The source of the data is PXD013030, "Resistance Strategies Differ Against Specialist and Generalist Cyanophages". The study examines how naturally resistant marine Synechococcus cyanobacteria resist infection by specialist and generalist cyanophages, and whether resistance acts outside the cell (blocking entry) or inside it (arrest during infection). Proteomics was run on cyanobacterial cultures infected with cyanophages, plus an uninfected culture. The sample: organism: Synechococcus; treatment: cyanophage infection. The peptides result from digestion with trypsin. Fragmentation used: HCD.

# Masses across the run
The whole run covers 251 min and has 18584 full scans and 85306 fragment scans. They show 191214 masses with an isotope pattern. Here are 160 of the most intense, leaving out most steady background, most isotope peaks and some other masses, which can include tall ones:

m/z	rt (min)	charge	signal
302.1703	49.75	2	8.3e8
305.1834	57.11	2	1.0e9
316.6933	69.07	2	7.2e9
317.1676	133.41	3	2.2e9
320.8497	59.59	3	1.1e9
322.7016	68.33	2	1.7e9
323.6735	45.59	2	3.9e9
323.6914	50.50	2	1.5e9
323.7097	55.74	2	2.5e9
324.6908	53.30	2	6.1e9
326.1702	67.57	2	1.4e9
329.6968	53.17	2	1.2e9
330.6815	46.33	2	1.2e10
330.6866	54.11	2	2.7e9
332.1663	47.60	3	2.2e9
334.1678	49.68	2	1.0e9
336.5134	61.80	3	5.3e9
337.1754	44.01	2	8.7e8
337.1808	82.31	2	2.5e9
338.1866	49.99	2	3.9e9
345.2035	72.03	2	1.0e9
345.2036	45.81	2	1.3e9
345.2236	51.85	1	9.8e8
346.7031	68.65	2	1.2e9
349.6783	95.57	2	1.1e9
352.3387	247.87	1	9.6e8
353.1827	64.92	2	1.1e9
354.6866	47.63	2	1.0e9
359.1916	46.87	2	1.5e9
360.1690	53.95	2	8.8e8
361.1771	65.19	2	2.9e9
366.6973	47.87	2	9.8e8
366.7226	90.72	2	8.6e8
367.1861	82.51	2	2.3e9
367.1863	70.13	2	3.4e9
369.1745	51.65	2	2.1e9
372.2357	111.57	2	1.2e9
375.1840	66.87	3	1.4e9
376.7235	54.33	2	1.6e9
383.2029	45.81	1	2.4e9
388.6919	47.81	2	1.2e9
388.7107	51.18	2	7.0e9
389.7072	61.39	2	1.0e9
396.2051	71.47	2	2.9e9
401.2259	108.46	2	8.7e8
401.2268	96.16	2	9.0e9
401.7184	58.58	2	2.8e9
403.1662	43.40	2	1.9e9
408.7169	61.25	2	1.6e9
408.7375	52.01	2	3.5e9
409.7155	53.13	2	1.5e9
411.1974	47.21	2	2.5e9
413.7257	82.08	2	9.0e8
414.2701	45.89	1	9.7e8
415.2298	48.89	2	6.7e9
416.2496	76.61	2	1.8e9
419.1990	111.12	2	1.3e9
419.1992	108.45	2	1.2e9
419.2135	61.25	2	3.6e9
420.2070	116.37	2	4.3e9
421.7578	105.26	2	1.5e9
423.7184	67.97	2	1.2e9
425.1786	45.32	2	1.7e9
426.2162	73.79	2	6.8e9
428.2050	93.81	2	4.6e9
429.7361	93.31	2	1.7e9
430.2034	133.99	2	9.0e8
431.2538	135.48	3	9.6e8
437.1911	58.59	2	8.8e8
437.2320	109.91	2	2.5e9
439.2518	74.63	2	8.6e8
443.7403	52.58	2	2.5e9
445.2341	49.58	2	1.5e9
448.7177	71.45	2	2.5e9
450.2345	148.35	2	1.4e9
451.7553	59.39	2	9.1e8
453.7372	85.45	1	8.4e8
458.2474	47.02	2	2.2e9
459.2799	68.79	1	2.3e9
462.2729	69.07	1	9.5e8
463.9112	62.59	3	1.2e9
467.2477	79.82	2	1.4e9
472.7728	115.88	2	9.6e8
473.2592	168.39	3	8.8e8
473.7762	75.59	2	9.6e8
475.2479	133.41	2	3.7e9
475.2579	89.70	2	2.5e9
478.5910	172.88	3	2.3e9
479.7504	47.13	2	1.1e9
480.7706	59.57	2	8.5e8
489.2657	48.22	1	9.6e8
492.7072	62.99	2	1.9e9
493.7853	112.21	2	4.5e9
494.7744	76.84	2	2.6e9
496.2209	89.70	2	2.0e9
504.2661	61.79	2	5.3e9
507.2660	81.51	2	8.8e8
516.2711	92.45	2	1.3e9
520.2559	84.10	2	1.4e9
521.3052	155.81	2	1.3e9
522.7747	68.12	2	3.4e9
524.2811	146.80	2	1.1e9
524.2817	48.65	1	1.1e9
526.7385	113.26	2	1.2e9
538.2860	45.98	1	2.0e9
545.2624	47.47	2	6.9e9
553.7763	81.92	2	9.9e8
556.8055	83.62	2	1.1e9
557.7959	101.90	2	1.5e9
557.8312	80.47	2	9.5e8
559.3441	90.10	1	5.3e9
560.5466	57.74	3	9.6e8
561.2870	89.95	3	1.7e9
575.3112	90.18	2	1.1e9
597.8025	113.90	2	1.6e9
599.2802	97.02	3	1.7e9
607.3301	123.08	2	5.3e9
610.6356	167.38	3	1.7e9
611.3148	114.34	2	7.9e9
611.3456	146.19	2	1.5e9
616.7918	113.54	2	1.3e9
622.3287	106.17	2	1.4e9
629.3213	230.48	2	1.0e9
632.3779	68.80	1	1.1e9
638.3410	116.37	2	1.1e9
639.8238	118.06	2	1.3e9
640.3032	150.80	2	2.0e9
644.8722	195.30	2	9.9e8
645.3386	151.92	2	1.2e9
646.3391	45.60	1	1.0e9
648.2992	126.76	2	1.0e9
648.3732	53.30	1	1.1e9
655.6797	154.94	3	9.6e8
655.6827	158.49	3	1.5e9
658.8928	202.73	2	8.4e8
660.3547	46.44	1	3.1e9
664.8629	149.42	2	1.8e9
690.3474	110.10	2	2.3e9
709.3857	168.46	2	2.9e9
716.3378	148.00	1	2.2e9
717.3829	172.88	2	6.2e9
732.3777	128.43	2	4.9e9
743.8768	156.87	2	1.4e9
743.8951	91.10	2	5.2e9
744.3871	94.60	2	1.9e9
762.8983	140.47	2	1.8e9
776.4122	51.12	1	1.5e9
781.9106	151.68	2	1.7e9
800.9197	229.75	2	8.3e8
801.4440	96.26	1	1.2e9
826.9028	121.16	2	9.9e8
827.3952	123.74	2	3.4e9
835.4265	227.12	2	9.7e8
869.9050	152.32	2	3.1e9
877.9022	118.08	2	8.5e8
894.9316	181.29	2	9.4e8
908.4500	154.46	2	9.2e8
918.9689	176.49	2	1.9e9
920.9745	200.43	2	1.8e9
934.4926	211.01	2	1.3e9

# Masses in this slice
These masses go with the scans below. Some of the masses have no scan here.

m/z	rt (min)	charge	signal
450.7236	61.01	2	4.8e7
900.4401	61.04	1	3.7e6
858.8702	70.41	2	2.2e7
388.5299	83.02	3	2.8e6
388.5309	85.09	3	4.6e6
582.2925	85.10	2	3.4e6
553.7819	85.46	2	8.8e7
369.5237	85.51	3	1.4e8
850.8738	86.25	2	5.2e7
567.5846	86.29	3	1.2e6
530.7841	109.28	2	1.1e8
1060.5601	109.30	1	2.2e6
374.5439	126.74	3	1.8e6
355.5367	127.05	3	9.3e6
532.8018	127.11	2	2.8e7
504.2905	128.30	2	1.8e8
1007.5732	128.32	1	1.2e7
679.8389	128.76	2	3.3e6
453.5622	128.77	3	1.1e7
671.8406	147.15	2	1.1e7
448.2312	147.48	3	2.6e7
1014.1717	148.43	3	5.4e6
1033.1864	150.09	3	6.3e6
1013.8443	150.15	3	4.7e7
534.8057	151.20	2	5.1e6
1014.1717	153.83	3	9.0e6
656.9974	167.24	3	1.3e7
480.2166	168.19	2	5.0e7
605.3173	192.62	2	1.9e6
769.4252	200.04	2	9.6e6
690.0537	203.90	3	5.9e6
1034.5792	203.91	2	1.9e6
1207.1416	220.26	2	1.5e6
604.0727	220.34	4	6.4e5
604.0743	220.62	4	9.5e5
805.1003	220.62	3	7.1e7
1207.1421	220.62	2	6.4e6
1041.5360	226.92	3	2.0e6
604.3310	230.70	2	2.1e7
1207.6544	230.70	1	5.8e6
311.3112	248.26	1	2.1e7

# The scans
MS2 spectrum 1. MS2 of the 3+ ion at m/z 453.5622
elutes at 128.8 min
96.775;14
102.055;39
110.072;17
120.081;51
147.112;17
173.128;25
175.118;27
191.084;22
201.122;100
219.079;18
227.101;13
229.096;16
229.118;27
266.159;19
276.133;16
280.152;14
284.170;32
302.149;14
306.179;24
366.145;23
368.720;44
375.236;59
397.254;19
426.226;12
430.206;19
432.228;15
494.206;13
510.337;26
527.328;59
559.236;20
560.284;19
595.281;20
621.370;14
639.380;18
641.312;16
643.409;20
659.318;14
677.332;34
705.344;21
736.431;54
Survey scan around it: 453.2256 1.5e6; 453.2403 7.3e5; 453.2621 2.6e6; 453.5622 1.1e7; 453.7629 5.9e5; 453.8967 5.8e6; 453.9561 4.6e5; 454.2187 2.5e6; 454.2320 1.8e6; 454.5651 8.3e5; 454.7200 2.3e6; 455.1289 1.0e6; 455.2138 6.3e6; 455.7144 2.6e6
First choice: M[+15.9949]AFQEPELLHK
Assignment confidence: very strong, 99%
What each peak is:
immonium E: 102.055
immonium H: 110.072
immonium F: 120.081
y1: 147.112
a2: 191.084
b2: 219.079
y2-H2O: 266.159
y2: 284.170
b3-CH4SO: 302.149
b3: 366.145
y6^2: 368.720
y3: 397.254
b4-CH4SO: 430.206
precursor-CH4SO^3: 432.228
b4: 494.206
y4: 510.337
y5-H2O: 621.370
y5: 639.380
y6: 736.431

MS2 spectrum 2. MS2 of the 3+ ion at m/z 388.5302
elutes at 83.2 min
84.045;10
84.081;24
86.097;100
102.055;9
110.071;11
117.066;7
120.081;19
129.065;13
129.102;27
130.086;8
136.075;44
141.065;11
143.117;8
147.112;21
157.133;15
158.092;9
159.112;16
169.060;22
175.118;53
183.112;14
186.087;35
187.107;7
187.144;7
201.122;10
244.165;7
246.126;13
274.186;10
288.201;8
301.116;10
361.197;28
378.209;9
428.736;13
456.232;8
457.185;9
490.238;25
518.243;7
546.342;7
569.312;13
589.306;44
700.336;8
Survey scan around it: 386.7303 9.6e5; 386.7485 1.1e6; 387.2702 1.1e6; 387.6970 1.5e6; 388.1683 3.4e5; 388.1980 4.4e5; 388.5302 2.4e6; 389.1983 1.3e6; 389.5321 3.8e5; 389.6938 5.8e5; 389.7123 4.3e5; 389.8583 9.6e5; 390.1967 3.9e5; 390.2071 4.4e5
First choice: SGYTSVISH[+57.0215]R
Assignment confidence: moderate, 75%
What each peak is:
immonium L/I: 86.097
immonium H: 110.071
a2: 117.066
immonium Y: 136.075
y1-NH3: 158.092
y1: 175.118
y6^2: 378.209
y7^2: 428.736
y3: 456.232
y4: 569.312

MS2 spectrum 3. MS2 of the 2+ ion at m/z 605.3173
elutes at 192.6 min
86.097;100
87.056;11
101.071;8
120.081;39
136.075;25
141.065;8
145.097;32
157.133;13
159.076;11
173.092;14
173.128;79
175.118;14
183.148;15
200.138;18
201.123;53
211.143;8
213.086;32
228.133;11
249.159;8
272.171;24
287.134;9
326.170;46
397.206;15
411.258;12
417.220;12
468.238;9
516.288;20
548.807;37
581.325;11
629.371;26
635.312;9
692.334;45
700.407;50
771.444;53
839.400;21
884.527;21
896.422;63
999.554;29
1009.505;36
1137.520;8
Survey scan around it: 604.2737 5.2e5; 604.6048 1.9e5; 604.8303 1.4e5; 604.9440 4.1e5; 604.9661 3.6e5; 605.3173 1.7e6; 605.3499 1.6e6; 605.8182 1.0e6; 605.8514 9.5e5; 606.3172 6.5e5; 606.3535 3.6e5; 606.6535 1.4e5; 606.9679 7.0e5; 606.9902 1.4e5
First choice: SILGFGSFEPR
Assignment confidence: very strong, 99%
What each peak is:
immonium L/I: 86.097
immonium F: 120.081
a2: 173.128
y1: 175.118
b2: 201.123
y2: 272.171
y5: 635.312
y6: 692.334
y7: 839.400
y8: 896.422
y9: 1009.505

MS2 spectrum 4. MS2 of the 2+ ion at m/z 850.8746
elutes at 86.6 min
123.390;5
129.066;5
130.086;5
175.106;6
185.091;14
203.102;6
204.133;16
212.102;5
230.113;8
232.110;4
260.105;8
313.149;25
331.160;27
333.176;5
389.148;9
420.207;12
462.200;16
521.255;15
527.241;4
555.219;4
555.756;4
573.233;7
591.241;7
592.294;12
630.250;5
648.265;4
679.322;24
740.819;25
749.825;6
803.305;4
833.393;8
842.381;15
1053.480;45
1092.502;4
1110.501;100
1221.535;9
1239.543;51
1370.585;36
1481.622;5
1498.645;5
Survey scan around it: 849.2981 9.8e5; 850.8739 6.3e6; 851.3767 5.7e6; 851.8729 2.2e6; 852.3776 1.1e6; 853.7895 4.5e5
First choice: TTQMEGPNYSATSEGK
Assignment confidence: very strong, 99%
What each peak is:
y1-NH3: 130.086
a2: 175.106
b2-H2O: 185.091
b2: 203.102
y2: 204.133
internal-PN: 212.102
internal-TQ: 230.113
internal-QM-CO: 232.110
internal-QM: 260.105
b3-H2O: 313.149
b3: 331.160
y3: 333.176
internal-QME: 389.148
y4: 420.207
b4: 462.200
y5: 521.255
y10^2: 527.241
y11^2: 555.756
b5-H2O: 573.233
b5: 591.241
y6: 592.294
b6-H2O: 630.250
b6: 648.265
y7: 679.322
y14-H2O^2: 740.819
y14^2: 749.825
y8: 842.381
y10: 1053.480
y11: 1110.501
y12-H2O: 1221.535
y12: 1239.543
y13: 1370.585
y14-NH3: 1481.622
y14: 1498.645

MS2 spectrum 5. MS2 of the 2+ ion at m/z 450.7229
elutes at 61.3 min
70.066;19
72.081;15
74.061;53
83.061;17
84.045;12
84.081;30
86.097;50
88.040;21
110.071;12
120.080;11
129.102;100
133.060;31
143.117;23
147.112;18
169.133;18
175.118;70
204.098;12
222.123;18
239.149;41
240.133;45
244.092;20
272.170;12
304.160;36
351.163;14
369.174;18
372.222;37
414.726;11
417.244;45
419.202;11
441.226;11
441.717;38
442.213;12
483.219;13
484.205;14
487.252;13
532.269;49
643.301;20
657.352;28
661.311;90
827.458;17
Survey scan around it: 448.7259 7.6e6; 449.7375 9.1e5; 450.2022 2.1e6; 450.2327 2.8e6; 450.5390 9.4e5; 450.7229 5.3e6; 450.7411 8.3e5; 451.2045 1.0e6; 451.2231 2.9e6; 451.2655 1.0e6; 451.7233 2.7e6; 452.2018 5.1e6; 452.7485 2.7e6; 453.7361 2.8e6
First choice: DQGIDPAGK
Assignment confidence: very strong, 98%
What each peak is:
immonium P: 70.066
immonium Q-NH3: 84.045
immonium K-NH3: 84.081
immonium L/I: 86.097
a1: 88.040
y1-H2O: 129.102
y1: 147.112
b2: 244.092
y4: 372.222
precursor-H2O^2: 441.717
precursor-NH3^2: 442.213
y5: 487.252
y7: 657.352

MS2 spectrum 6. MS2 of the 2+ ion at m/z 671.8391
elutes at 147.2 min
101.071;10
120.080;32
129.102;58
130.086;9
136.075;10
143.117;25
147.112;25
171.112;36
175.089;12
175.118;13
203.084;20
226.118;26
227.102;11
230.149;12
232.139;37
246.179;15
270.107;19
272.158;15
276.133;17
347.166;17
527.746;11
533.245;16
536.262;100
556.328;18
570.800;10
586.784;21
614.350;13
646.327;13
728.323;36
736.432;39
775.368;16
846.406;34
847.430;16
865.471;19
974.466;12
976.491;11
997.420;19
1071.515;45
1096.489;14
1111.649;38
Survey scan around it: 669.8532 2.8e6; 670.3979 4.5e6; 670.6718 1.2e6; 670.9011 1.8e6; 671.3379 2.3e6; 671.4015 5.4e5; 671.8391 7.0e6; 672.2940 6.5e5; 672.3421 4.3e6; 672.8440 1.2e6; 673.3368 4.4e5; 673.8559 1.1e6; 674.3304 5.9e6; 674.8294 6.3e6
Against scan 1, this peptide measures about 16.00 Da lighter. Shared peaks include that scan's y1 and y6. Shifted by that mass: that scan's b2 to 203.084.
First choice: MAFQEPELLHK
Assignment confidence: strong, 90%
What each peak is:
immonium Q: 101.071
immonium F: 120.080
y1-H2O: 129.102
y1-NH3: 130.086
y1: 147.112
a2: 175.089
b2: 203.084
y9^2: 570.800
y6: 736.432
y7: 865.471

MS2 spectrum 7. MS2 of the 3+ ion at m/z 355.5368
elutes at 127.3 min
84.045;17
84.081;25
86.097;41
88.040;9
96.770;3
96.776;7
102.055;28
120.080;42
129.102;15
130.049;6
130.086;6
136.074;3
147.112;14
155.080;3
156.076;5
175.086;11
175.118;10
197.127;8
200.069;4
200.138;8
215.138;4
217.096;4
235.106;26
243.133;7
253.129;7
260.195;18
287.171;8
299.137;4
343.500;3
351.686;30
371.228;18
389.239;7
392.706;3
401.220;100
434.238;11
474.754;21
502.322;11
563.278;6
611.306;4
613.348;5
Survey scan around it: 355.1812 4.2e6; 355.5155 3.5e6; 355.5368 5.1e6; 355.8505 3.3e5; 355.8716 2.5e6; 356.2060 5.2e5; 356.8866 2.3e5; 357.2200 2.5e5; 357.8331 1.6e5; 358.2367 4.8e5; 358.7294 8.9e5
First choice: KASFEIELK
Assignment confidence: very strong, 99%
What each peak is:
immonium E-H2O: 84.045
immonium K-NH3: 84.081
immonium L/I: 86.097
immonium E: 102.055
immonium F: 120.080
y1-H2O: 129.102
y1-NH3: 130.086
y1: 147.112
b2: 200.138
y2: 260.195
b3: 287.171
y3-H2O: 371.228
y3: 389.239
b4: 434.238
y4: 502.322
b5: 563.278
y5-H2O: 613.348

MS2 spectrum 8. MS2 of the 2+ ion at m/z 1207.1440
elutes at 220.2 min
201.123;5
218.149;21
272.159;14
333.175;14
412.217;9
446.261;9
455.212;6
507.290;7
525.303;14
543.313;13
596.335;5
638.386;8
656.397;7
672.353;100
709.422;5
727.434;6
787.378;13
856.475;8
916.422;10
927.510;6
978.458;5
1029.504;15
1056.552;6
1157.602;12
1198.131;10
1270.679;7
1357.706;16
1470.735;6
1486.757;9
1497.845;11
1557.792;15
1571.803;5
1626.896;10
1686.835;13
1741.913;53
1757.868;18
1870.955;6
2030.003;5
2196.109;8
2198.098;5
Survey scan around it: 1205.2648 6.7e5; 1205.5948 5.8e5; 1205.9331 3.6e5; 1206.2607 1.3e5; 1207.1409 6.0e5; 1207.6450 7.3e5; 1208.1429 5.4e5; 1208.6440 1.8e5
First choice: SLALSALAEAESLKIEDPEIDAK
Assignment confidence: strong, 90%
What each peak is:
b2: 201.123
y2: 218.149
b3: 272.159
y3: 333.175
y4: 446.261
internal-IEDP: 455.212
b6-H2O: 525.303
b6: 543.313
b7-H2O: 638.386
b7: 656.397
y6: 672.353
b8-H2O: 709.422
b8: 727.434
y7: 787.378
b9: 856.475
y8: 916.422
b10: 927.510
y9: 1029.504
b11: 1056.552
y10: 1157.602
precursor-H2O^2: 1198.131
y11: 1270.679
y12: 1357.706
y13: 1486.757
b15: 1497.845
y14: 1557.792
b16: 1626.896
y15: 1686.835
b17: 1741.913
y16: 1757.868
y17: 1870.955
b21: 2196.109

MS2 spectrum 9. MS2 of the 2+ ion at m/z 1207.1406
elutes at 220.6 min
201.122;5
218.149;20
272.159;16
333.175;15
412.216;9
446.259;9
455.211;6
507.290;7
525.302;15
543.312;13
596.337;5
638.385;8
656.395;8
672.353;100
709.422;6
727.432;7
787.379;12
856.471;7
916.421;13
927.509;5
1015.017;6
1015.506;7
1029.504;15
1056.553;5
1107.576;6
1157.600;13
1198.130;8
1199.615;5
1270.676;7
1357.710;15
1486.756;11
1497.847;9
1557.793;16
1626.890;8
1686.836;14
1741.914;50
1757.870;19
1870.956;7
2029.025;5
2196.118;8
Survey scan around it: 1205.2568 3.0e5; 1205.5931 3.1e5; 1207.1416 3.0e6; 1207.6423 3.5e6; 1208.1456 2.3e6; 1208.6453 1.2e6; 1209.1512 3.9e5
The same precursor as scan 8 and at about the same time. Shared peaks include scan 8's y10, y11, y12, y13, y14, y15, y16 and y17.
First choice: SLALSALAEAESLKIEDPEIDAK
Assignment confidence: very strong, 99%
What each peak is:
b2: 201.122
y2: 218.149
b3: 272.159
y3: 333.175
y4: 446.259
internal-IEDP: 455.211
b6-H2O: 525.302
b6: 543.312
b7-H2O: 638.385
b7: 656.395
y6: 672.353
b8-H2O: 709.422
b8: 727.432
y7: 787.379
b9: 856.471
y8: 916.421
b10: 927.509
y19^2: 1015.017
y9: 1029.504
b11: 1056.553
y10: 1157.600
precursor-H2O^2: 1198.130
y11: 1270.676
y12: 1357.710
y13: 1486.756
b15: 1497.847
y14: 1557.793
b16: 1626.890
y15: 1686.836
b17: 1741.914
y16: 1757.870
y17: 1870.956
y19: 2029.025
b21: 2196.118

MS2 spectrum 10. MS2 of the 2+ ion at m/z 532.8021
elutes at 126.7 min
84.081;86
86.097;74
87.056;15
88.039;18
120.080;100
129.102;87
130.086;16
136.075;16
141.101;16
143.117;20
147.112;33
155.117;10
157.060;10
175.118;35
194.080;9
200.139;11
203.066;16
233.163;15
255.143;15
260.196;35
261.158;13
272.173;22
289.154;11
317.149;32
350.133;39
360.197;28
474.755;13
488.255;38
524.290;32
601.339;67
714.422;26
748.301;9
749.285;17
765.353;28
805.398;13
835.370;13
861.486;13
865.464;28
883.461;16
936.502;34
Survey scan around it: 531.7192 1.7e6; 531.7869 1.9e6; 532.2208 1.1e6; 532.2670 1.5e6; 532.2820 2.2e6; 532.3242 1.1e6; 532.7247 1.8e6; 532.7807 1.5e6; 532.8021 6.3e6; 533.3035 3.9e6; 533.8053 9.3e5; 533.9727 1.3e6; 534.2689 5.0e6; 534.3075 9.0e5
Same neutral mass as scan 7, in a different charge state. Recurring here: that scan's b2, y1 and y2.
First choice: KASFEIELK
Assignment confidence: very strong, 99%
What each peak is:
immonium K-NH3: 84.081
immonium L/I: 86.097
immonium F: 120.080
y1-H2O: 129.102
y1-NH3: 130.086
y1: 147.112
b2: 200.139
y2: 260.196
precursor-NH3^2: 524.290
y7: 865.464
y8: 936.502
Probably mixed in: SDFLLQGQR/2 at m/z 532.28, with y1 175.118, b2 203.066, b3 350.133, y3 360.197, y4 488.255, y5 601.339, y6 714.422, y7 861.486

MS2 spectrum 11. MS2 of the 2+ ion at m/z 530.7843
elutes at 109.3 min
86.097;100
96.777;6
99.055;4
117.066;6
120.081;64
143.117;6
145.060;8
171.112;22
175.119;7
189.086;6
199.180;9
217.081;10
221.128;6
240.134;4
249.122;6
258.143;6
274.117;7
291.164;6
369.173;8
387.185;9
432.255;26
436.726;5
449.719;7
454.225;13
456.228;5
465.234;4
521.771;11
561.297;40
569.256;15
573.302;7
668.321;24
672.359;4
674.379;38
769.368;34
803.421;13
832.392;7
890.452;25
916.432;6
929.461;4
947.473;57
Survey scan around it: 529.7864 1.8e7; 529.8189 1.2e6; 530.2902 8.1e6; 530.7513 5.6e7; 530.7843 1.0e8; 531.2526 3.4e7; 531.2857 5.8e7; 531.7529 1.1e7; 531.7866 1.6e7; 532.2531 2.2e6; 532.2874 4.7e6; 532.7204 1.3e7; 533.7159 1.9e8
First choice: IGSELEGSIR
Assignment confidence: very strong, 99%
What each peak is:
immonium L/I: 86.097
internal-GS-CO: 117.066
a2: 143.117
internal-GS: 145.060
b2: 171.112
y1: 175.119
internal-SE-CO: 189.086
internal-SE: 217.081
b3-H2O: 240.134
b3: 258.143
b4-H2O: 369.173
b4: 387.185
y4: 432.255
y8-H2O^2: 436.726
y9-H2O^2: 465.234
y5: 561.297
b7-H2O: 668.321
y6: 674.379
y7: 803.421
y8: 890.452
y9-H2O: 929.461
y9: 947.473

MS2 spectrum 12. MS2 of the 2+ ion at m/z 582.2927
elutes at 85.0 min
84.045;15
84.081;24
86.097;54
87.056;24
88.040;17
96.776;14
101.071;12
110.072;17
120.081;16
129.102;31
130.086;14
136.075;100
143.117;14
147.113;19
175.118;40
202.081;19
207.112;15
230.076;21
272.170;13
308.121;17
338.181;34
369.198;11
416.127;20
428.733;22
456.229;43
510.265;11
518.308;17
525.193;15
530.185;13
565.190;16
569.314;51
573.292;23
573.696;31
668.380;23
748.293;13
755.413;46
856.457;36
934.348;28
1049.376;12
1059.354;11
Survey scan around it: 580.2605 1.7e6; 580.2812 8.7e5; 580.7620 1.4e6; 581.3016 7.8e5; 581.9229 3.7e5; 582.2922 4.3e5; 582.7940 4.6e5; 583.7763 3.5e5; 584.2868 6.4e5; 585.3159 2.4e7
First choice: SGYTSVISH[+57.0215]R
Assignment confidence: strong, 90%
What each peak is:
immonium L/I: 86.097
immonium H: 110.072
immonium Y: 136.075
y1: 175.118
b3: 308.121
y2: 369.198
y7^2: 428.733
y3: 456.229
y8^2: 510.265
y4: 569.314
precursor-H2O^2: 573.292
y5: 668.380
y6: 755.413
y7: 856.457

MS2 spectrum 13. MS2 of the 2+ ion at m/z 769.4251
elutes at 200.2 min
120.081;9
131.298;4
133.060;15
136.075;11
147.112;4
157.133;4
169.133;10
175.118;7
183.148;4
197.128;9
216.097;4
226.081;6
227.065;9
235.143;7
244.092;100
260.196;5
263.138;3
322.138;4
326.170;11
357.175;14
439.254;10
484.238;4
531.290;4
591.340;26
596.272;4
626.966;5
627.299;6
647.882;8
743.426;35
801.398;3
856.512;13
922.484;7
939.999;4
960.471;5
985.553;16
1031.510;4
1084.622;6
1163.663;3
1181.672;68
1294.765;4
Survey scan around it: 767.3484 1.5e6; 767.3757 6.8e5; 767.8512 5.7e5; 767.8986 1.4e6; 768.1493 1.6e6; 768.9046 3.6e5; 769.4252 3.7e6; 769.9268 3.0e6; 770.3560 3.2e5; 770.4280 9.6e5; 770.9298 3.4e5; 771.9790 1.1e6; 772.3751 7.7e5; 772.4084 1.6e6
First choice: DQLPVELPTGIDLK
Assignment confidence: very strong, 99%
What each peak is:
y1: 147.112
internal-PV-CO: 169.133
internal-PV: 197.128
a2: 216.097
b2-H2O: 226.081
b2-NH3: 227.065
b2: 244.092
y2: 260.196
internal-PVE: 326.170
b3: 357.175
internal-LPVE: 439.254
internal-PTGID: 484.238
y11^2: 591.340
y12^2: 647.882
y7: 743.426
y8: 856.512
y9: 985.553
y10: 1084.622
y11-H2O: 1163.663
y11: 1181.672
y12: 1294.765

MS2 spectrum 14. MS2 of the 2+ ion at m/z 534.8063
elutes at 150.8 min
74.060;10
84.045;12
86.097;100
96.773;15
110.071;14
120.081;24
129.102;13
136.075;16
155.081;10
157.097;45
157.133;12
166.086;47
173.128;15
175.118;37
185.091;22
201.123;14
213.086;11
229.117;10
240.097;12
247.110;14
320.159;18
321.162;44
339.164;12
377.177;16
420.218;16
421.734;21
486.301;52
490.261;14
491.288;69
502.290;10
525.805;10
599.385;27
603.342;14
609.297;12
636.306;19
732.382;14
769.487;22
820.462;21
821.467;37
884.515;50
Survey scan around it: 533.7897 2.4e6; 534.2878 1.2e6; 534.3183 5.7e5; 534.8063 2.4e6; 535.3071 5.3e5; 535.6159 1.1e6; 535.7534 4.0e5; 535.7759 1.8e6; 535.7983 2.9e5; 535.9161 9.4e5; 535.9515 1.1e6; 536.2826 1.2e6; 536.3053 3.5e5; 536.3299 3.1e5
First choice: SPN[+0.9840]GIIPTLR
Assignment confidence: very strong, 99%
What each peak is:
immonium T: 74.060
immonium L/I: 86.097
a2: 157.097
y1: 175.118
b2: 185.091
internal-PN[+0.9840]: 213.086
y4: 486.301
y9^2: 491.288
y5: 599.385
y7: 769.487
y8: 884.515

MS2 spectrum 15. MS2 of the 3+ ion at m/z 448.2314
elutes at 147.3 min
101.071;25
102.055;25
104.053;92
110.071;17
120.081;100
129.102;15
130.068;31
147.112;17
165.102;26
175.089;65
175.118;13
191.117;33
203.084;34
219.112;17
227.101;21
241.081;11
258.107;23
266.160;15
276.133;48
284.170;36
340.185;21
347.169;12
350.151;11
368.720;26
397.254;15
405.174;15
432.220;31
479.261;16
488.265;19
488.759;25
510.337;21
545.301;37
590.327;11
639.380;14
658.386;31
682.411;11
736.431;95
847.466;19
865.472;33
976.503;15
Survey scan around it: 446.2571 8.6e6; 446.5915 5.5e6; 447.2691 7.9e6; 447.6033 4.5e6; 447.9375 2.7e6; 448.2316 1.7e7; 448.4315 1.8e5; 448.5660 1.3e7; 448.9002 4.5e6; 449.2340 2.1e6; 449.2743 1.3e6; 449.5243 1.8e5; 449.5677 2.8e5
The same neutral mass as scan 6, in a different charge state and at about the same time. Shared peaks include that scan's b2, y1, y6 and y7.
First choice: MAFQEPELLHK
Assignment confidence: very strong, 99%
What each peak is:
immonium Q: 101.071
immonium E: 102.055
immonium M: 104.053
immonium H: 110.071
immonium F: 120.081
y1-H2O: 129.102
y1: 147.112
a2: 175.089
internal-AF-CO: 191.117
b2: 203.084
internal-AF: 219.112
internal-EP: 227.101
internal-QE: 258.107
y2-H2O: 266.160
internal-FQ: 276.133
y2: 284.170
internal-PEL: 340.185
internal-AFQ: 347.169
b3: 350.151
y6^2: 368.720
y3: 397.254
internal-FQE: 405.174
y8-H2O^2: 488.265
y8-NH3^2: 488.759
y4: 510.337
internal-PELLH: 590.327
y5: 639.380
y6: 736.431
y7-H2O: 847.466
y7: 865.472
y8-NH3: 976.503

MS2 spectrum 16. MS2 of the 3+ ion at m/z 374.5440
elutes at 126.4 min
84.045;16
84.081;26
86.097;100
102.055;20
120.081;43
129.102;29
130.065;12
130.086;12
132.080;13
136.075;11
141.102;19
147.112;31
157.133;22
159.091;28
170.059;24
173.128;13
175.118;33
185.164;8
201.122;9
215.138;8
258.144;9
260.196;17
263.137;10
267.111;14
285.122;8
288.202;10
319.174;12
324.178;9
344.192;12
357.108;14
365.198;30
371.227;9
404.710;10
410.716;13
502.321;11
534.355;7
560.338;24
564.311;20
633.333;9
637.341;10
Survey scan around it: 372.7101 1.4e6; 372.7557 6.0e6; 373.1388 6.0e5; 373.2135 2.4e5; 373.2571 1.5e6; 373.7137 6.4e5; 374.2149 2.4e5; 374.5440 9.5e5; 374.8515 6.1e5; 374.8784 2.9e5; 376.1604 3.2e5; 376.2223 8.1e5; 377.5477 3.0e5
First choice: [+57.0215]-KASFEIELK
Assignment confidence: weak, 40%
Close rivals: K[+57.0215]ASFEIELK (very weak, 25%)
Positional isomers that this scan does not fully resolve.
What each peak is, taking the likeliest candidate:
immonium E-H2O: 84.045
immonium K-NH3: 84.081
immonium L/I: 86.097
immonium E: 102.055
b2-H2O^2: 120.081
y1-H2O: 129.102
y1-NH3: 130.086
y1: 147.112
y2: 260.196
b3: 344.192
y3-H2O: 371.227
y4: 502.321

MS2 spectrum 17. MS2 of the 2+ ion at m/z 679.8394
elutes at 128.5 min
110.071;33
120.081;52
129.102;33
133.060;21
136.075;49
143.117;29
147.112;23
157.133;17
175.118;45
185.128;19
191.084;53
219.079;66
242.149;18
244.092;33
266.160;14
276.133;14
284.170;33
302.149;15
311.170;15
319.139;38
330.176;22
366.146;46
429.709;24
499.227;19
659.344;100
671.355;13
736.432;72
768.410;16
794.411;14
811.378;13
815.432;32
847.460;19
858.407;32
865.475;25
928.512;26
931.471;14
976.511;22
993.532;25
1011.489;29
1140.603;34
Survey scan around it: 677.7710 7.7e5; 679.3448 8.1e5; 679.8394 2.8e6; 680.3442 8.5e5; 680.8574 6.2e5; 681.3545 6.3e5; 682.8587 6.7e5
The same neutral mass as scan 1, in a different charge state and at about the same time. Recurring here: that scan's b2, b3, y1, y2 and y6.
First choice: M[+15.9949]AFQEPELLHK
Assignment confidence: very strong, 99%
What each peak is:
immonium H: 110.071
immonium F: 120.081
y1-H2O: 129.102
y1: 147.112
a2: 191.084
b2: 219.079
y2-H2O: 266.160
internal-FQ: 276.133
y2: 284.170
b3-CH4SO: 302.149
b3: 366.146
y6: 736.432
y7-H2O: 847.460
y7: 865.475
y8-NH3: 976.511
y8: 993.532
y9: 1140.603

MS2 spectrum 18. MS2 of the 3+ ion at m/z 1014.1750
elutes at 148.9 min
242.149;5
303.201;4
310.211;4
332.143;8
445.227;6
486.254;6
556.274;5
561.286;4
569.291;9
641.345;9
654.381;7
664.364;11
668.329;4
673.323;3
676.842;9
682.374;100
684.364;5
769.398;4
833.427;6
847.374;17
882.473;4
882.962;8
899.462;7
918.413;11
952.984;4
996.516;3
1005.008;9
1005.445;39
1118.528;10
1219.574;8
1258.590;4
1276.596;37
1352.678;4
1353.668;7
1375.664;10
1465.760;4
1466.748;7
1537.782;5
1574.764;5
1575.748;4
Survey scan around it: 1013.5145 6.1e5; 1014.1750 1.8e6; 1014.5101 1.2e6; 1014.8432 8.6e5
First choice: IQENAKPIADSN[+0.9840]AIAQVGTISAGNDEEVGK
Assignment confidence: weak, 45%
What each peak is:
b2: 242.149
y3: 303.201
b5: 556.274
y5: 561.286
b13-H2O^2: 668.329
b6: 684.364
b15^2: 769.398
b16^2: 833.427
y8: 847.374
b17^2: 882.962
y9: 918.413
b19-H2O^2: 952.984
y10: 1005.445
y11: 1118.528
y12: 1219.574
y13-H2O: 1258.590
y13: 1276.596
b13: 1353.668
y14: 1375.664
b14: 1466.748
b15: 1537.782
y16: 1574.764

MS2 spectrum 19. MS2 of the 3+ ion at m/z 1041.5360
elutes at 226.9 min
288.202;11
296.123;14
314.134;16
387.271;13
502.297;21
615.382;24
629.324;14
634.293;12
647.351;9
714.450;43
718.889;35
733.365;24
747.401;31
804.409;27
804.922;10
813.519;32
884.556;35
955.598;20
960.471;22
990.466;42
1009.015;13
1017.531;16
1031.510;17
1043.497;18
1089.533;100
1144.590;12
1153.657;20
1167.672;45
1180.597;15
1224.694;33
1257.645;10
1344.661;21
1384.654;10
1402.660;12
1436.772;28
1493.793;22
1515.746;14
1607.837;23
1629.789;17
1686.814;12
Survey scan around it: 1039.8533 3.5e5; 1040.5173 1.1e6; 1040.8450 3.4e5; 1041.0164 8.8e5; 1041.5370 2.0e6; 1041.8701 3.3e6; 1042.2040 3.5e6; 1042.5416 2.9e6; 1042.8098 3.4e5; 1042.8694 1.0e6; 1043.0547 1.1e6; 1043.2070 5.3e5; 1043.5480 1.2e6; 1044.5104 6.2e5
First choice: VSYFHVAGEVPDTINGPDGPDAAVVIDVLR
Assignment confidence: strong, 90%
What each peak is:
y2: 288.202
internal-PDT-H2O: 296.123
internal-PDT: 314.134
y3: 387.271
y4: 502.297
y5: 615.382
b5: 634.293
y6: 714.450
y14^2: 718.889
b6: 733.365
y15^2: 747.401
b7: 804.409
y7: 813.519
y8: 884.556
y9: 955.598
b9: 990.466
y20-NH3^2: 1009.015
y20^2: 1017.531
b10: 1089.533
y11: 1167.672
y12: 1224.694
b13-H2O: 1384.654
b13: 1402.660
y14: 1436.772
y15: 1493.793
b14: 1515.746
y16: 1607.837
b15: 1629.789
b16: 1686.814

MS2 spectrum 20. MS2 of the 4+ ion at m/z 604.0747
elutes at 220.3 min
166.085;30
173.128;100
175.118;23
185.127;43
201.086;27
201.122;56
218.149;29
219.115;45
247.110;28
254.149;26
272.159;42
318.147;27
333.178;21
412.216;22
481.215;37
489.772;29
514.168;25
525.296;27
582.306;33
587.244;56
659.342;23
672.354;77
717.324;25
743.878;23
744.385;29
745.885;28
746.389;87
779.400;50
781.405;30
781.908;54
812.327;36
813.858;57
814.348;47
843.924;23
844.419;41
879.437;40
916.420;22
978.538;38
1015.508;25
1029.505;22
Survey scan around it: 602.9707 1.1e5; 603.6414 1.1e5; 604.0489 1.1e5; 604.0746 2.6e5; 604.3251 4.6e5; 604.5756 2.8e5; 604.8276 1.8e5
The same neutral mass as scan 9, at another charge and at about the same time. The peaks in common include that scan's b2, b3, y2, y3, y6, y8 and y9.
First choice: SLALSALAEAESLKIEDPEIDAK
Assignment confidence: very strong, 99%
What each peak is:
a2: 173.128
b2: 201.122
y2: 218.149
b3-H2O: 254.149
b3: 272.159
y3: 333.178
b6-H2O: 525.296
y6: 672.354
y13^2: 743.878
y13^2+i: 744.385
y14^2: 779.400
y15^2: 843.924
y15^2+i: 844.419
y16^2: 879.437
y8: 916.420
y9: 1029.505

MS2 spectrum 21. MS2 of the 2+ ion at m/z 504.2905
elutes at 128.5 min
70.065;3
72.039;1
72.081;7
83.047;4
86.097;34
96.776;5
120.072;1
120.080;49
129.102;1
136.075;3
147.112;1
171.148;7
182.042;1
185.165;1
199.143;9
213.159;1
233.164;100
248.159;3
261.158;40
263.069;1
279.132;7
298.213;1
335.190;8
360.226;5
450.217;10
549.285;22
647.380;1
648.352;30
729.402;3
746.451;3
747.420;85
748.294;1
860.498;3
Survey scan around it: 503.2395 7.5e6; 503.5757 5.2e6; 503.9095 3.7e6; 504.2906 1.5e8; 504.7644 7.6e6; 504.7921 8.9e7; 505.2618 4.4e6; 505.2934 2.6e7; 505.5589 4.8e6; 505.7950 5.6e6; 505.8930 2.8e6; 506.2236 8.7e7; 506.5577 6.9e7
First choice: FIVVVDSTK
Assignment confidence: very strong, 99%
What each peak is:
immonium V: 72.081
immonium L/I: 86.097
immonium F: 120.080
y1-H2O: 129.102
y1: 147.112
internal-VV-CO: 171.148
internal-IV-CO: 185.165
internal-VV: 199.143
internal-IV: 213.159
a2: 233.164
y2: 248.159
b2: 261.158
internal-VVV: 298.213
y3: 335.190
b3: 360.226
y4: 450.217
y5: 549.285
y6: 648.352
y7: 747.420
y8: 860.498

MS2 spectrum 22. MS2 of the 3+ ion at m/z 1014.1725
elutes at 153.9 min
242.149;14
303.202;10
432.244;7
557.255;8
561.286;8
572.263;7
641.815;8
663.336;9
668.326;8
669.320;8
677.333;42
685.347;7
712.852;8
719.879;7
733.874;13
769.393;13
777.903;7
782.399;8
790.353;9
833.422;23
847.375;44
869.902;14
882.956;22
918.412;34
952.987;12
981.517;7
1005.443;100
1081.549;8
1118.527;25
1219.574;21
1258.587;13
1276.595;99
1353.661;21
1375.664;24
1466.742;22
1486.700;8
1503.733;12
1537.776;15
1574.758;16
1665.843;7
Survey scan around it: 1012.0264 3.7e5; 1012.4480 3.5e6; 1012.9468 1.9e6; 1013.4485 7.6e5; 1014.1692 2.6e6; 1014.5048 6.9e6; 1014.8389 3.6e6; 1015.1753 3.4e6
First choice: IQEN[+0.9840]AKPIADSNAIAQVGTISAGNDEEVGK
Assignment confidence: strong, 95%
What each peak is:
b2: 242.149
y3: 303.202
y4: 432.244
b5: 557.255
y5: 561.286
b12^2: 641.815
b6-NH3: 668.326
b13^2: 677.333
b6: 685.347
b14^2: 733.874
b15^2: 769.393
b7: 782.399
y7: 790.353
b16^2: 833.422
y8: 847.375
b17^2: 882.956
y9: 918.412
b19-H2O^2: 952.987
y10: 1005.443
b10: 1081.549
y11: 1118.527
y12: 1219.574
y13-H2O: 1258.587
y13: 1276.595
b13: 1353.661
y14: 1375.664
b14: 1466.742
y15-NH3: 1486.700
y15: 1503.733
b15: 1537.776
y16: 1574.758
b16: 1665.843

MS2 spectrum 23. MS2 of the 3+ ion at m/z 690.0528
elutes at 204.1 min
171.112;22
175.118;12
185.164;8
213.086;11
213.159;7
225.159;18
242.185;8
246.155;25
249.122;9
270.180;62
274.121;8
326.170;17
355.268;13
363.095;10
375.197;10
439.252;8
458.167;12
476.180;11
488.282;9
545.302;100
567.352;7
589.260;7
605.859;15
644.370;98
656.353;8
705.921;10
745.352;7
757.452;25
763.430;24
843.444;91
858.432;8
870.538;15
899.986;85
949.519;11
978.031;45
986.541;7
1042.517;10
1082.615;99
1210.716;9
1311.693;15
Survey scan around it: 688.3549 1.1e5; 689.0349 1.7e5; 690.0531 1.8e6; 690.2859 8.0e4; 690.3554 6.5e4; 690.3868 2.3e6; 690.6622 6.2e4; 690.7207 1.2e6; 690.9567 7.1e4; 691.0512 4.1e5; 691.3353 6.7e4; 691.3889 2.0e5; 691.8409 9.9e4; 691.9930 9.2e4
First choice: LGVLC[+57.0215]DSLKPDLIVGIEAR
Assignment confidence: very strong, 99%
What each peak is:
b2: 171.112
y1: 175.118
internal-VL-CO: 185.164
internal-PD: 213.086
internal-VL: 213.159
a3: 242.185
y2: 246.155
b3: 270.180
internal-LC[+57.0215]: 274.121
internal-PDL: 326.170
internal-C[+57.0215]DS: 363.095
y3: 375.197
internal-PDLI: 439.252
internal-LC[+57.0215]DS: 476.180
y4: 488.282
y5: 545.302
y11^2: 605.859
y6: 644.370
b12^2: 656.353
y13^2: 705.921
b7: 745.352
y7: 757.452
y14^2: 763.430
y15^2: 843.444
b8: 858.432
y8: 870.538
y16^2: 899.986
y17^2: 949.519
y18^2: 978.031
y10: 1082.615
y11: 1210.716
b12: 1311.693

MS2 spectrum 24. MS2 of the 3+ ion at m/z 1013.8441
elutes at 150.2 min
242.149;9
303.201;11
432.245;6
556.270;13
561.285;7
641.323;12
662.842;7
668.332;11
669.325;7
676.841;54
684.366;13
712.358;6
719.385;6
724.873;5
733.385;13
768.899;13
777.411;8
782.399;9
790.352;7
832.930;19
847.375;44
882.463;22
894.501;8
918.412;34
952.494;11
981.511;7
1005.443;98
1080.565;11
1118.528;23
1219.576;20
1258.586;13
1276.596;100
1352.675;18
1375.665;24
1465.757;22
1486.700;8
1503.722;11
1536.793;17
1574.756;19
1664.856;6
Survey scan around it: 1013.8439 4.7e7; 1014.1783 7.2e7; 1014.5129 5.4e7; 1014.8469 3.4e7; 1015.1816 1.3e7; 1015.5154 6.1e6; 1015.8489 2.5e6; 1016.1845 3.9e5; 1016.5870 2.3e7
Compared with scan 22, the neutral mass is about 0.99 Da lighter. The peaks in common include that scan's y9, y10, y11, y12, y13, y14, y15 and y16. Shifted by that mass, divided by the ion's charge: scan 22's b5 to 556.270, b6 to 684.366, b10 to 1080.565, b12^2 to 641.323, b13 to 1352.675.
First choice: IQENAKPIADSNAIAQVGTISAGNDEEVGK
Assignment confidence: very strong, 99%
What each peak is:
b2: 242.149
y3: 303.201
y4: 432.245
b5: 556.270
y5: 561.285
b12^2: 641.323
b13-NH3^2: 668.332
b13^2: 676.841
b6: 684.366
b14-NH3^2: 724.873
b14^2: 733.385
b15^2: 768.899
y7: 790.352
b16^2: 832.930
y8: 847.375
b17^2: 882.463
b8: 894.501
y9: 918.412
b19-H2O^2: 952.494
y10: 1005.443
b10: 1080.565
y11: 1118.528
y12: 1219.576
y13-H2O: 1258.586
y13: 1276.596
b13: 1352.675
y14: 1375.665
b14: 1465.757
y15-NH3: 1486.700
y15: 1503.722
b15: 1536.793
y16: 1574.756
b16: 1664.856

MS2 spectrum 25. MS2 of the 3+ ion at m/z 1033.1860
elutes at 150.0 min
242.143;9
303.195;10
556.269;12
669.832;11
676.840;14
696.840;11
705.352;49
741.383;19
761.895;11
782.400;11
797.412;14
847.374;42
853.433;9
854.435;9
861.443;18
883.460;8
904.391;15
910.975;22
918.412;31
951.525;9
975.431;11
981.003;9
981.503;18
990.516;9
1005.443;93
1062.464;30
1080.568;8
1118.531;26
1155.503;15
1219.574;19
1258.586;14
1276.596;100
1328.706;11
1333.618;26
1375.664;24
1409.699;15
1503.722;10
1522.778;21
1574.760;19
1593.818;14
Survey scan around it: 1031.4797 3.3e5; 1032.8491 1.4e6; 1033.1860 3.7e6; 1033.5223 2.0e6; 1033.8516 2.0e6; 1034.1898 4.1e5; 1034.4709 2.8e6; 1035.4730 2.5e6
First choice: no confident match

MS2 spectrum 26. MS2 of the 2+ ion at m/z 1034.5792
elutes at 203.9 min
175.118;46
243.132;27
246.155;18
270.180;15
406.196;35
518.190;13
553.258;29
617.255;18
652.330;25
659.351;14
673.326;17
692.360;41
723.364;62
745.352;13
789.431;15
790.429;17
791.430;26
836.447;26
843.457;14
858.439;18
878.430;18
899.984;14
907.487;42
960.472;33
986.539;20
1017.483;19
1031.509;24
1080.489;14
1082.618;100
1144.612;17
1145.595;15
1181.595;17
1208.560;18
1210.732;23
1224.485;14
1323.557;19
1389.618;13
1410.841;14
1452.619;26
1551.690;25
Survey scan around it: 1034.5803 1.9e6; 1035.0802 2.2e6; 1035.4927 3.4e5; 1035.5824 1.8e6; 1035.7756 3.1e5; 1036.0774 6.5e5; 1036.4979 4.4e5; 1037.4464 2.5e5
The same neutral mass as scan 23, in a different charge state and at about the same time. Recurring here: scan 23's b7, b8, y1, y2, y10, y11, y15^2 and y16^2.
First choice: LGVLC[+57.0215]DSLKPDLIVGIEAR
Assignment confidence: strong, 90%
What each peak is:
y1: 175.118
y2: 246.155
b3: 270.180
b7: 745.352
y15^2: 843.457
b8: 858.439
y16^2: 899.984
b9: 986.539
y10: 1082.618
b11-NH3: 1181.595
y11: 1210.732
y13: 1410.841
Probably mixed in: IEYIVEDGASDWPTFAEK/2 at m/z 1035.48, with b2 243.132, b3 406.196, y6 692.360, y11 1208.560, y13 1452.619, y14 1551.690

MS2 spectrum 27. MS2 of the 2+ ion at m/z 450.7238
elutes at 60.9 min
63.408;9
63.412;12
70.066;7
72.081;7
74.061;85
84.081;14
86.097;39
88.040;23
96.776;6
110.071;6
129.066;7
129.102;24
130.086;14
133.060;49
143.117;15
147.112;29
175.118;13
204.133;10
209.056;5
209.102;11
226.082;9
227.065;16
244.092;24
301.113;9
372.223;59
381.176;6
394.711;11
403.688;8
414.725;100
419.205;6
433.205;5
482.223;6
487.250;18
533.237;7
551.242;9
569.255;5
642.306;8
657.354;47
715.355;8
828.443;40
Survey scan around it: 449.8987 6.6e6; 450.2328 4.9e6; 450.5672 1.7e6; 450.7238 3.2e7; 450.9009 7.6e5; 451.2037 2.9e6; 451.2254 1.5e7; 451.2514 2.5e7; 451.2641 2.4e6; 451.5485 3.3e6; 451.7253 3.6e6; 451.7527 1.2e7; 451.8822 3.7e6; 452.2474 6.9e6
Same precursor as scan 5 and at about the same time. Shared peaks include scan 5's b2, y1, y4, y5 and y7.
First choice: DQGIDPAGK
Assignment confidence: very strong, 99%
What each peak is:
immonium P: 70.066
immonium K-NH3: 84.081
immonium L/I: 86.097
a1: 88.040
y1-H2O: 129.102
y1-NH3: 130.086
y1: 147.112
y2: 204.133
b2-H2O: 226.082
b2-NH3: 227.065
b2: 244.092
b3: 301.113
y4: 372.223
y5: 487.250
y7: 657.354

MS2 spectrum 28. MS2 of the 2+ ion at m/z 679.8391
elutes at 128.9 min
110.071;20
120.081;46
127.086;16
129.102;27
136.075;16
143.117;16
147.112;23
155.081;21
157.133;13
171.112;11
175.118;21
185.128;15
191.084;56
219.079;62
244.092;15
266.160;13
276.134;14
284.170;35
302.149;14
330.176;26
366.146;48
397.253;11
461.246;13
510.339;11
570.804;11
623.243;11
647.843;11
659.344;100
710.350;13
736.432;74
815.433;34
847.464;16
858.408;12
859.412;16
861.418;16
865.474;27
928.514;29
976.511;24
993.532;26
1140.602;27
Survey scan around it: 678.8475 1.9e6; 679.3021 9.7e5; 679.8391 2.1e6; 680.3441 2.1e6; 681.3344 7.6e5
Same precursor as scan 17 and at about the same time. The peaks in common include that scan's b2, b3, y1, y2, y6, y7, y8 and y9.
First choice: M[+15.9949]AFQEPELLHK
Assignment confidence: very strong, 99%
What each peak is:
immonium H: 110.071
immonium F: 120.081
y1-H2O: 129.102
y1: 147.112
b2-CH4SO: 155.081
a2: 191.084
b2: 219.079
y2-H2O: 266.160
internal-FQ: 276.134
y2: 284.170
b3-CH4SO: 302.149
b3: 366.146
y3: 397.253
y4: 510.339
y9^2: 570.804
b5: 623.243
precursor-CH4SO^2: 647.843
y6: 736.432
y7-H2O: 847.464
y7: 865.474
y8-NH3: 976.511
y8: 993.532
y9: 1140.602

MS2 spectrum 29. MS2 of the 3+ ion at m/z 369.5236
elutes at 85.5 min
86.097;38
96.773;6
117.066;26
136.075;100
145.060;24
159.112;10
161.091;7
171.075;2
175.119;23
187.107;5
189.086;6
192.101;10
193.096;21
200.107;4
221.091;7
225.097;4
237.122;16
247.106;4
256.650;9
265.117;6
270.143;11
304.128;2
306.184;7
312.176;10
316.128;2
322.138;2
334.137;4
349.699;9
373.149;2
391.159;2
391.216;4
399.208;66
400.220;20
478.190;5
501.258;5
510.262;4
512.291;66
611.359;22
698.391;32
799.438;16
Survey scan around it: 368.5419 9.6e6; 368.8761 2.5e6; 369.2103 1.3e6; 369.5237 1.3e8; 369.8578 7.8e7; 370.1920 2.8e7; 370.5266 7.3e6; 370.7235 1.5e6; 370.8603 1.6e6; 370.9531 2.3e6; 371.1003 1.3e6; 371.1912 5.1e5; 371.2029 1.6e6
Against scan 12, the neutral mass is about 57.02 Da lighter. Shared peaks include that scan's y1. Moved by the same mass: that scan's y2 to 312.176, y3 to 399.208, y4 to 512.291, y5 to 611.359, y6 to 698.391.
First choice: SGYTSVISHR
Assignment confidence: very strong, 99%
What each peak is:
immonium L/I: 86.097
a2: 117.066
immonium Y: 136.075
b2: 145.060
internal-SV-CO: 159.112
internal-TS-CO: 161.091
internal-TS-H2O: 171.075
y1: 175.119
internal-SV: 187.107
internal-TS: 189.086
internal-GY-CO: 193.096
y3^2: 200.107
internal-GY: 221.091
internal-SH: 225.097
internal-YT-CO: 237.122
internal-YT-H2O: 247.106
y4^2: 256.650
internal-YT: 265.117
internal-GYT-H2O: 304.128
y5^2: 306.184
y2: 312.176
internal-GYT: 322.138
y6^2: 349.699
b4-H2O: 391.159
y7-H2O^2: 391.216
y3: 399.208
y7^2: 400.220
b5-H2O: 478.190
y9-H2O^2: 501.258
y9^2: 510.262
y4: 512.291
y5: 611.359
y6: 698.391
y7: 799.438

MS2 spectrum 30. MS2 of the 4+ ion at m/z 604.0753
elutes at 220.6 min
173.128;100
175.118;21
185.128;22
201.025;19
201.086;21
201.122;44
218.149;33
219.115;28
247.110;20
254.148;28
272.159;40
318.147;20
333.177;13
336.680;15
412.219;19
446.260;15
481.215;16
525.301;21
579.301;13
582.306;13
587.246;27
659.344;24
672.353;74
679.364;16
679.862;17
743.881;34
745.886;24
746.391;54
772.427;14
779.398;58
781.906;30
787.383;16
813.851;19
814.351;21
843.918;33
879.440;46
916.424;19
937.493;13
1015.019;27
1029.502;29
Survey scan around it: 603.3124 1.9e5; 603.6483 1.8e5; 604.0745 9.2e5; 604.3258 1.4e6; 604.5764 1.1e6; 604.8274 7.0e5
Same neutral mass as scan 8, at another charge and at about the same time. Recurring here: scan 8's b3, y2, y3, y4, y6, y7, y8 and y9.
First choice: SLALSALAEAESLKIEDPEIDAK
Assignment confidence: strong, 90%
What each peak is:
a2: 173.128
internal-LA: 185.128
internal-AE: 201.086
b2: 201.122
y2: 218.149
b3-H2O: 254.148
b3: 272.159
y3: 333.177
y6^2: 336.680
y4: 446.260
b6-H2O: 525.301
y10^2: 579.301
y6: 672.353
y12^2: 679.364
y12^2+i: 679.862
y13^2: 743.881
y14^2: 779.398
y7: 787.383
y15^2: 843.918
y16^2: 879.440
y8: 916.424
y19^2: 1015.019
y9: 1029.502

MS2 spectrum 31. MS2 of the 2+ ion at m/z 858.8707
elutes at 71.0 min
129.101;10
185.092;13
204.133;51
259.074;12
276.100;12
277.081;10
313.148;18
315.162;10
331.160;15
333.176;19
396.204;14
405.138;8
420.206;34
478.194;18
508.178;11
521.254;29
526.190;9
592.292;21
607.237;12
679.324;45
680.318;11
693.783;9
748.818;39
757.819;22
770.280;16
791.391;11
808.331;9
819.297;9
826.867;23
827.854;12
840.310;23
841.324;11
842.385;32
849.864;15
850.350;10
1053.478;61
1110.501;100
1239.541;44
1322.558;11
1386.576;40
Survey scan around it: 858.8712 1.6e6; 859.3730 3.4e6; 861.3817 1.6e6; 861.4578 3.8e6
Against scan 4, the neutral mass is about 15.99 Da heavier. Shared peaks include scan 4's y4, y5, y6, y7, y8, y10, y11 and y12. Moved by the same mass, divided by the ion's charge: that scan's b4 to 478.194, b5 to 607.237, y13 to 1386.576, y14^2 to 757.819.
First choice: TTQM[+15.9949]EGPNYSATSEGK
Assignment confidence: very strong, 99%
What each peak is:
y1-H2O: 129.101
b2-H2O: 185.092
y2: 204.133
internal-M[+15.9949]E-H2O: 259.074
internal-QM[+15.9949]: 276.100
internal-M[+15.9949]E: 277.081
b3-H2O: 313.148
y3-H2O: 315.162
b3: 331.160
y3: 333.176
y4: 420.206
b4: 478.194
y5: 521.254
y6: 592.292
b5: 607.237
y7: 679.324
y14-H2O^2: 748.818
y14^2: 757.819
precursor-CH4SO^2: 826.867
y8: 842.385
precursor-H2O^2: 849.864
precursor-NH3^2: 850.350
y10: 1053.478
y11: 1110.501
y12: 1239.541
y13: 1386.576

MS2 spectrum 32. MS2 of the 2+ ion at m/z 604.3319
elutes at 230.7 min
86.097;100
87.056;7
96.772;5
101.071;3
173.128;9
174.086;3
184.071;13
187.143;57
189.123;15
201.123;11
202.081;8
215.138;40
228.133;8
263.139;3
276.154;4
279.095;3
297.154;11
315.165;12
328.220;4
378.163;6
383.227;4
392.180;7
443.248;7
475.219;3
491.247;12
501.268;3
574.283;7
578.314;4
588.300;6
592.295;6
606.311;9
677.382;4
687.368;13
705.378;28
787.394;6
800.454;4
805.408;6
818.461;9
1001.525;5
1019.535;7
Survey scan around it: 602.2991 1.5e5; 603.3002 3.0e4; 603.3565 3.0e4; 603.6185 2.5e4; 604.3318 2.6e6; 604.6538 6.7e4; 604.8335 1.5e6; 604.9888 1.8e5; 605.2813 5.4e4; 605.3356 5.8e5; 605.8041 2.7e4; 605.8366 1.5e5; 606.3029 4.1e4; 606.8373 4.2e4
First choice: TLLDYVINSLG
Assignment confidence: very strong, 99%
What each peak is:
immonium L/I: 86.097
immonium N: 87.056
internal-SL-CO: 173.128
internal-NS-CO: 174.086
internal-NS-H2O: 184.071
a2: 187.143
y2: 189.123
internal-SL: 201.123
internal-NS: 202.081
b2: 215.138
internal-IN: 228.133
internal-YV: 263.139
y3: 276.154
internal-DY: 279.095
internal-INS-H2O: 297.154
internal-INS: 315.165
b3: 328.220
internal-DYV: 378.163
internal-LDY: 392.180
b4: 443.248
internal-LDYV: 491.247
a5: 578.314
b5-H2O: 588.300
b5: 606.311
a6: 677.382
b6-H2O: 687.368
b6: 705.378
b7-H2O: 800.454
b7: 818.461
b9-H2O: 1001.525
b9: 1019.535

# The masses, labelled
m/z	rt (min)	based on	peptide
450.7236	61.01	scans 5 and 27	DQGIDPAGK
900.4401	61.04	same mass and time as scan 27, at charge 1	DQGIDPAGK
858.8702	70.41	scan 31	TTQM[+15.9949]EGPNYSATSEGK
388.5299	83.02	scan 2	SGYTSVISH[+57.0215]R (uncertain)
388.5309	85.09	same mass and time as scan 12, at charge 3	SGYTSVISH[+57.0215]R
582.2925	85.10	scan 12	SGYTSVISH[+57.0215]R
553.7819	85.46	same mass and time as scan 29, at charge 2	SGYTSVISHR
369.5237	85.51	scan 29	SGYTSVISHR
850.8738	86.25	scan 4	TTQMEGPNYSATSEGK
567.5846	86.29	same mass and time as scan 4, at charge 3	TTQMEGPNYSATSEGK
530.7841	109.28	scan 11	IGSELEGSIR
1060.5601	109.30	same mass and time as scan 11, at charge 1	IGSELEGSIR
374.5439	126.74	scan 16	[+57.0215]-KASFEIELK (only a guess)
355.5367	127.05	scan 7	KASFEIELK
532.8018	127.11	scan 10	KASFEIELK
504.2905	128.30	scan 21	FIVVVDSTK
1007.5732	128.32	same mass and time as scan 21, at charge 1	FIVVVDSTK
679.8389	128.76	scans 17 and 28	M[+15.9949]AFQEPELLHK
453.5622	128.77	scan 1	M[+15.9949]AFQEPELLHK
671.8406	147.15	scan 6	MAFQEPELLHK
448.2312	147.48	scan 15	MAFQEPELLHK
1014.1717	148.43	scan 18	IQENAKPIADSN[+0.9840]AIAQVGTISAGNDEEVGK (only a guess)
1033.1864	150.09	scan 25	not assigned
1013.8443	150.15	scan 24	IQENAKPIADSNAIAQVGTISAGNDEEVGK
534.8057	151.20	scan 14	SPN[+0.9840]GIIPTLR
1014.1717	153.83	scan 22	IQEN[+0.9840]AKPIADSNAIAQVGTISAGNDEEVGK
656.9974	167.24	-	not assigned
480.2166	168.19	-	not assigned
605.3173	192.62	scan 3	SILGFGSFEPR
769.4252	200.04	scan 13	DQLPVELPTGIDLK
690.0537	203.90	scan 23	LGVLC[+57.0215]DSLKPDLIVGIEAR
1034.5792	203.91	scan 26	LGVLC[+57.0215]DSLKPDLIVGIEAR
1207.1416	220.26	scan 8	SLALSALAEAESLKIEDPEIDAK
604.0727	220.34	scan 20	SLALSALAEAESLKIEDPEIDAK
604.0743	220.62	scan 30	SLALSALAEAESLKIEDPEIDAK
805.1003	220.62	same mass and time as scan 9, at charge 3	SLALSALAEAESLKIEDPEIDAK
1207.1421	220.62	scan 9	SLALSALAEAESLKIEDPEIDAK
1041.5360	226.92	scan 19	VSYFHVAGEVPDTINGPDGPDAAVVIDVLR
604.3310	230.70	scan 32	TLLDYVINSLG
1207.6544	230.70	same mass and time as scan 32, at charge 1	TLLDYVINSLG
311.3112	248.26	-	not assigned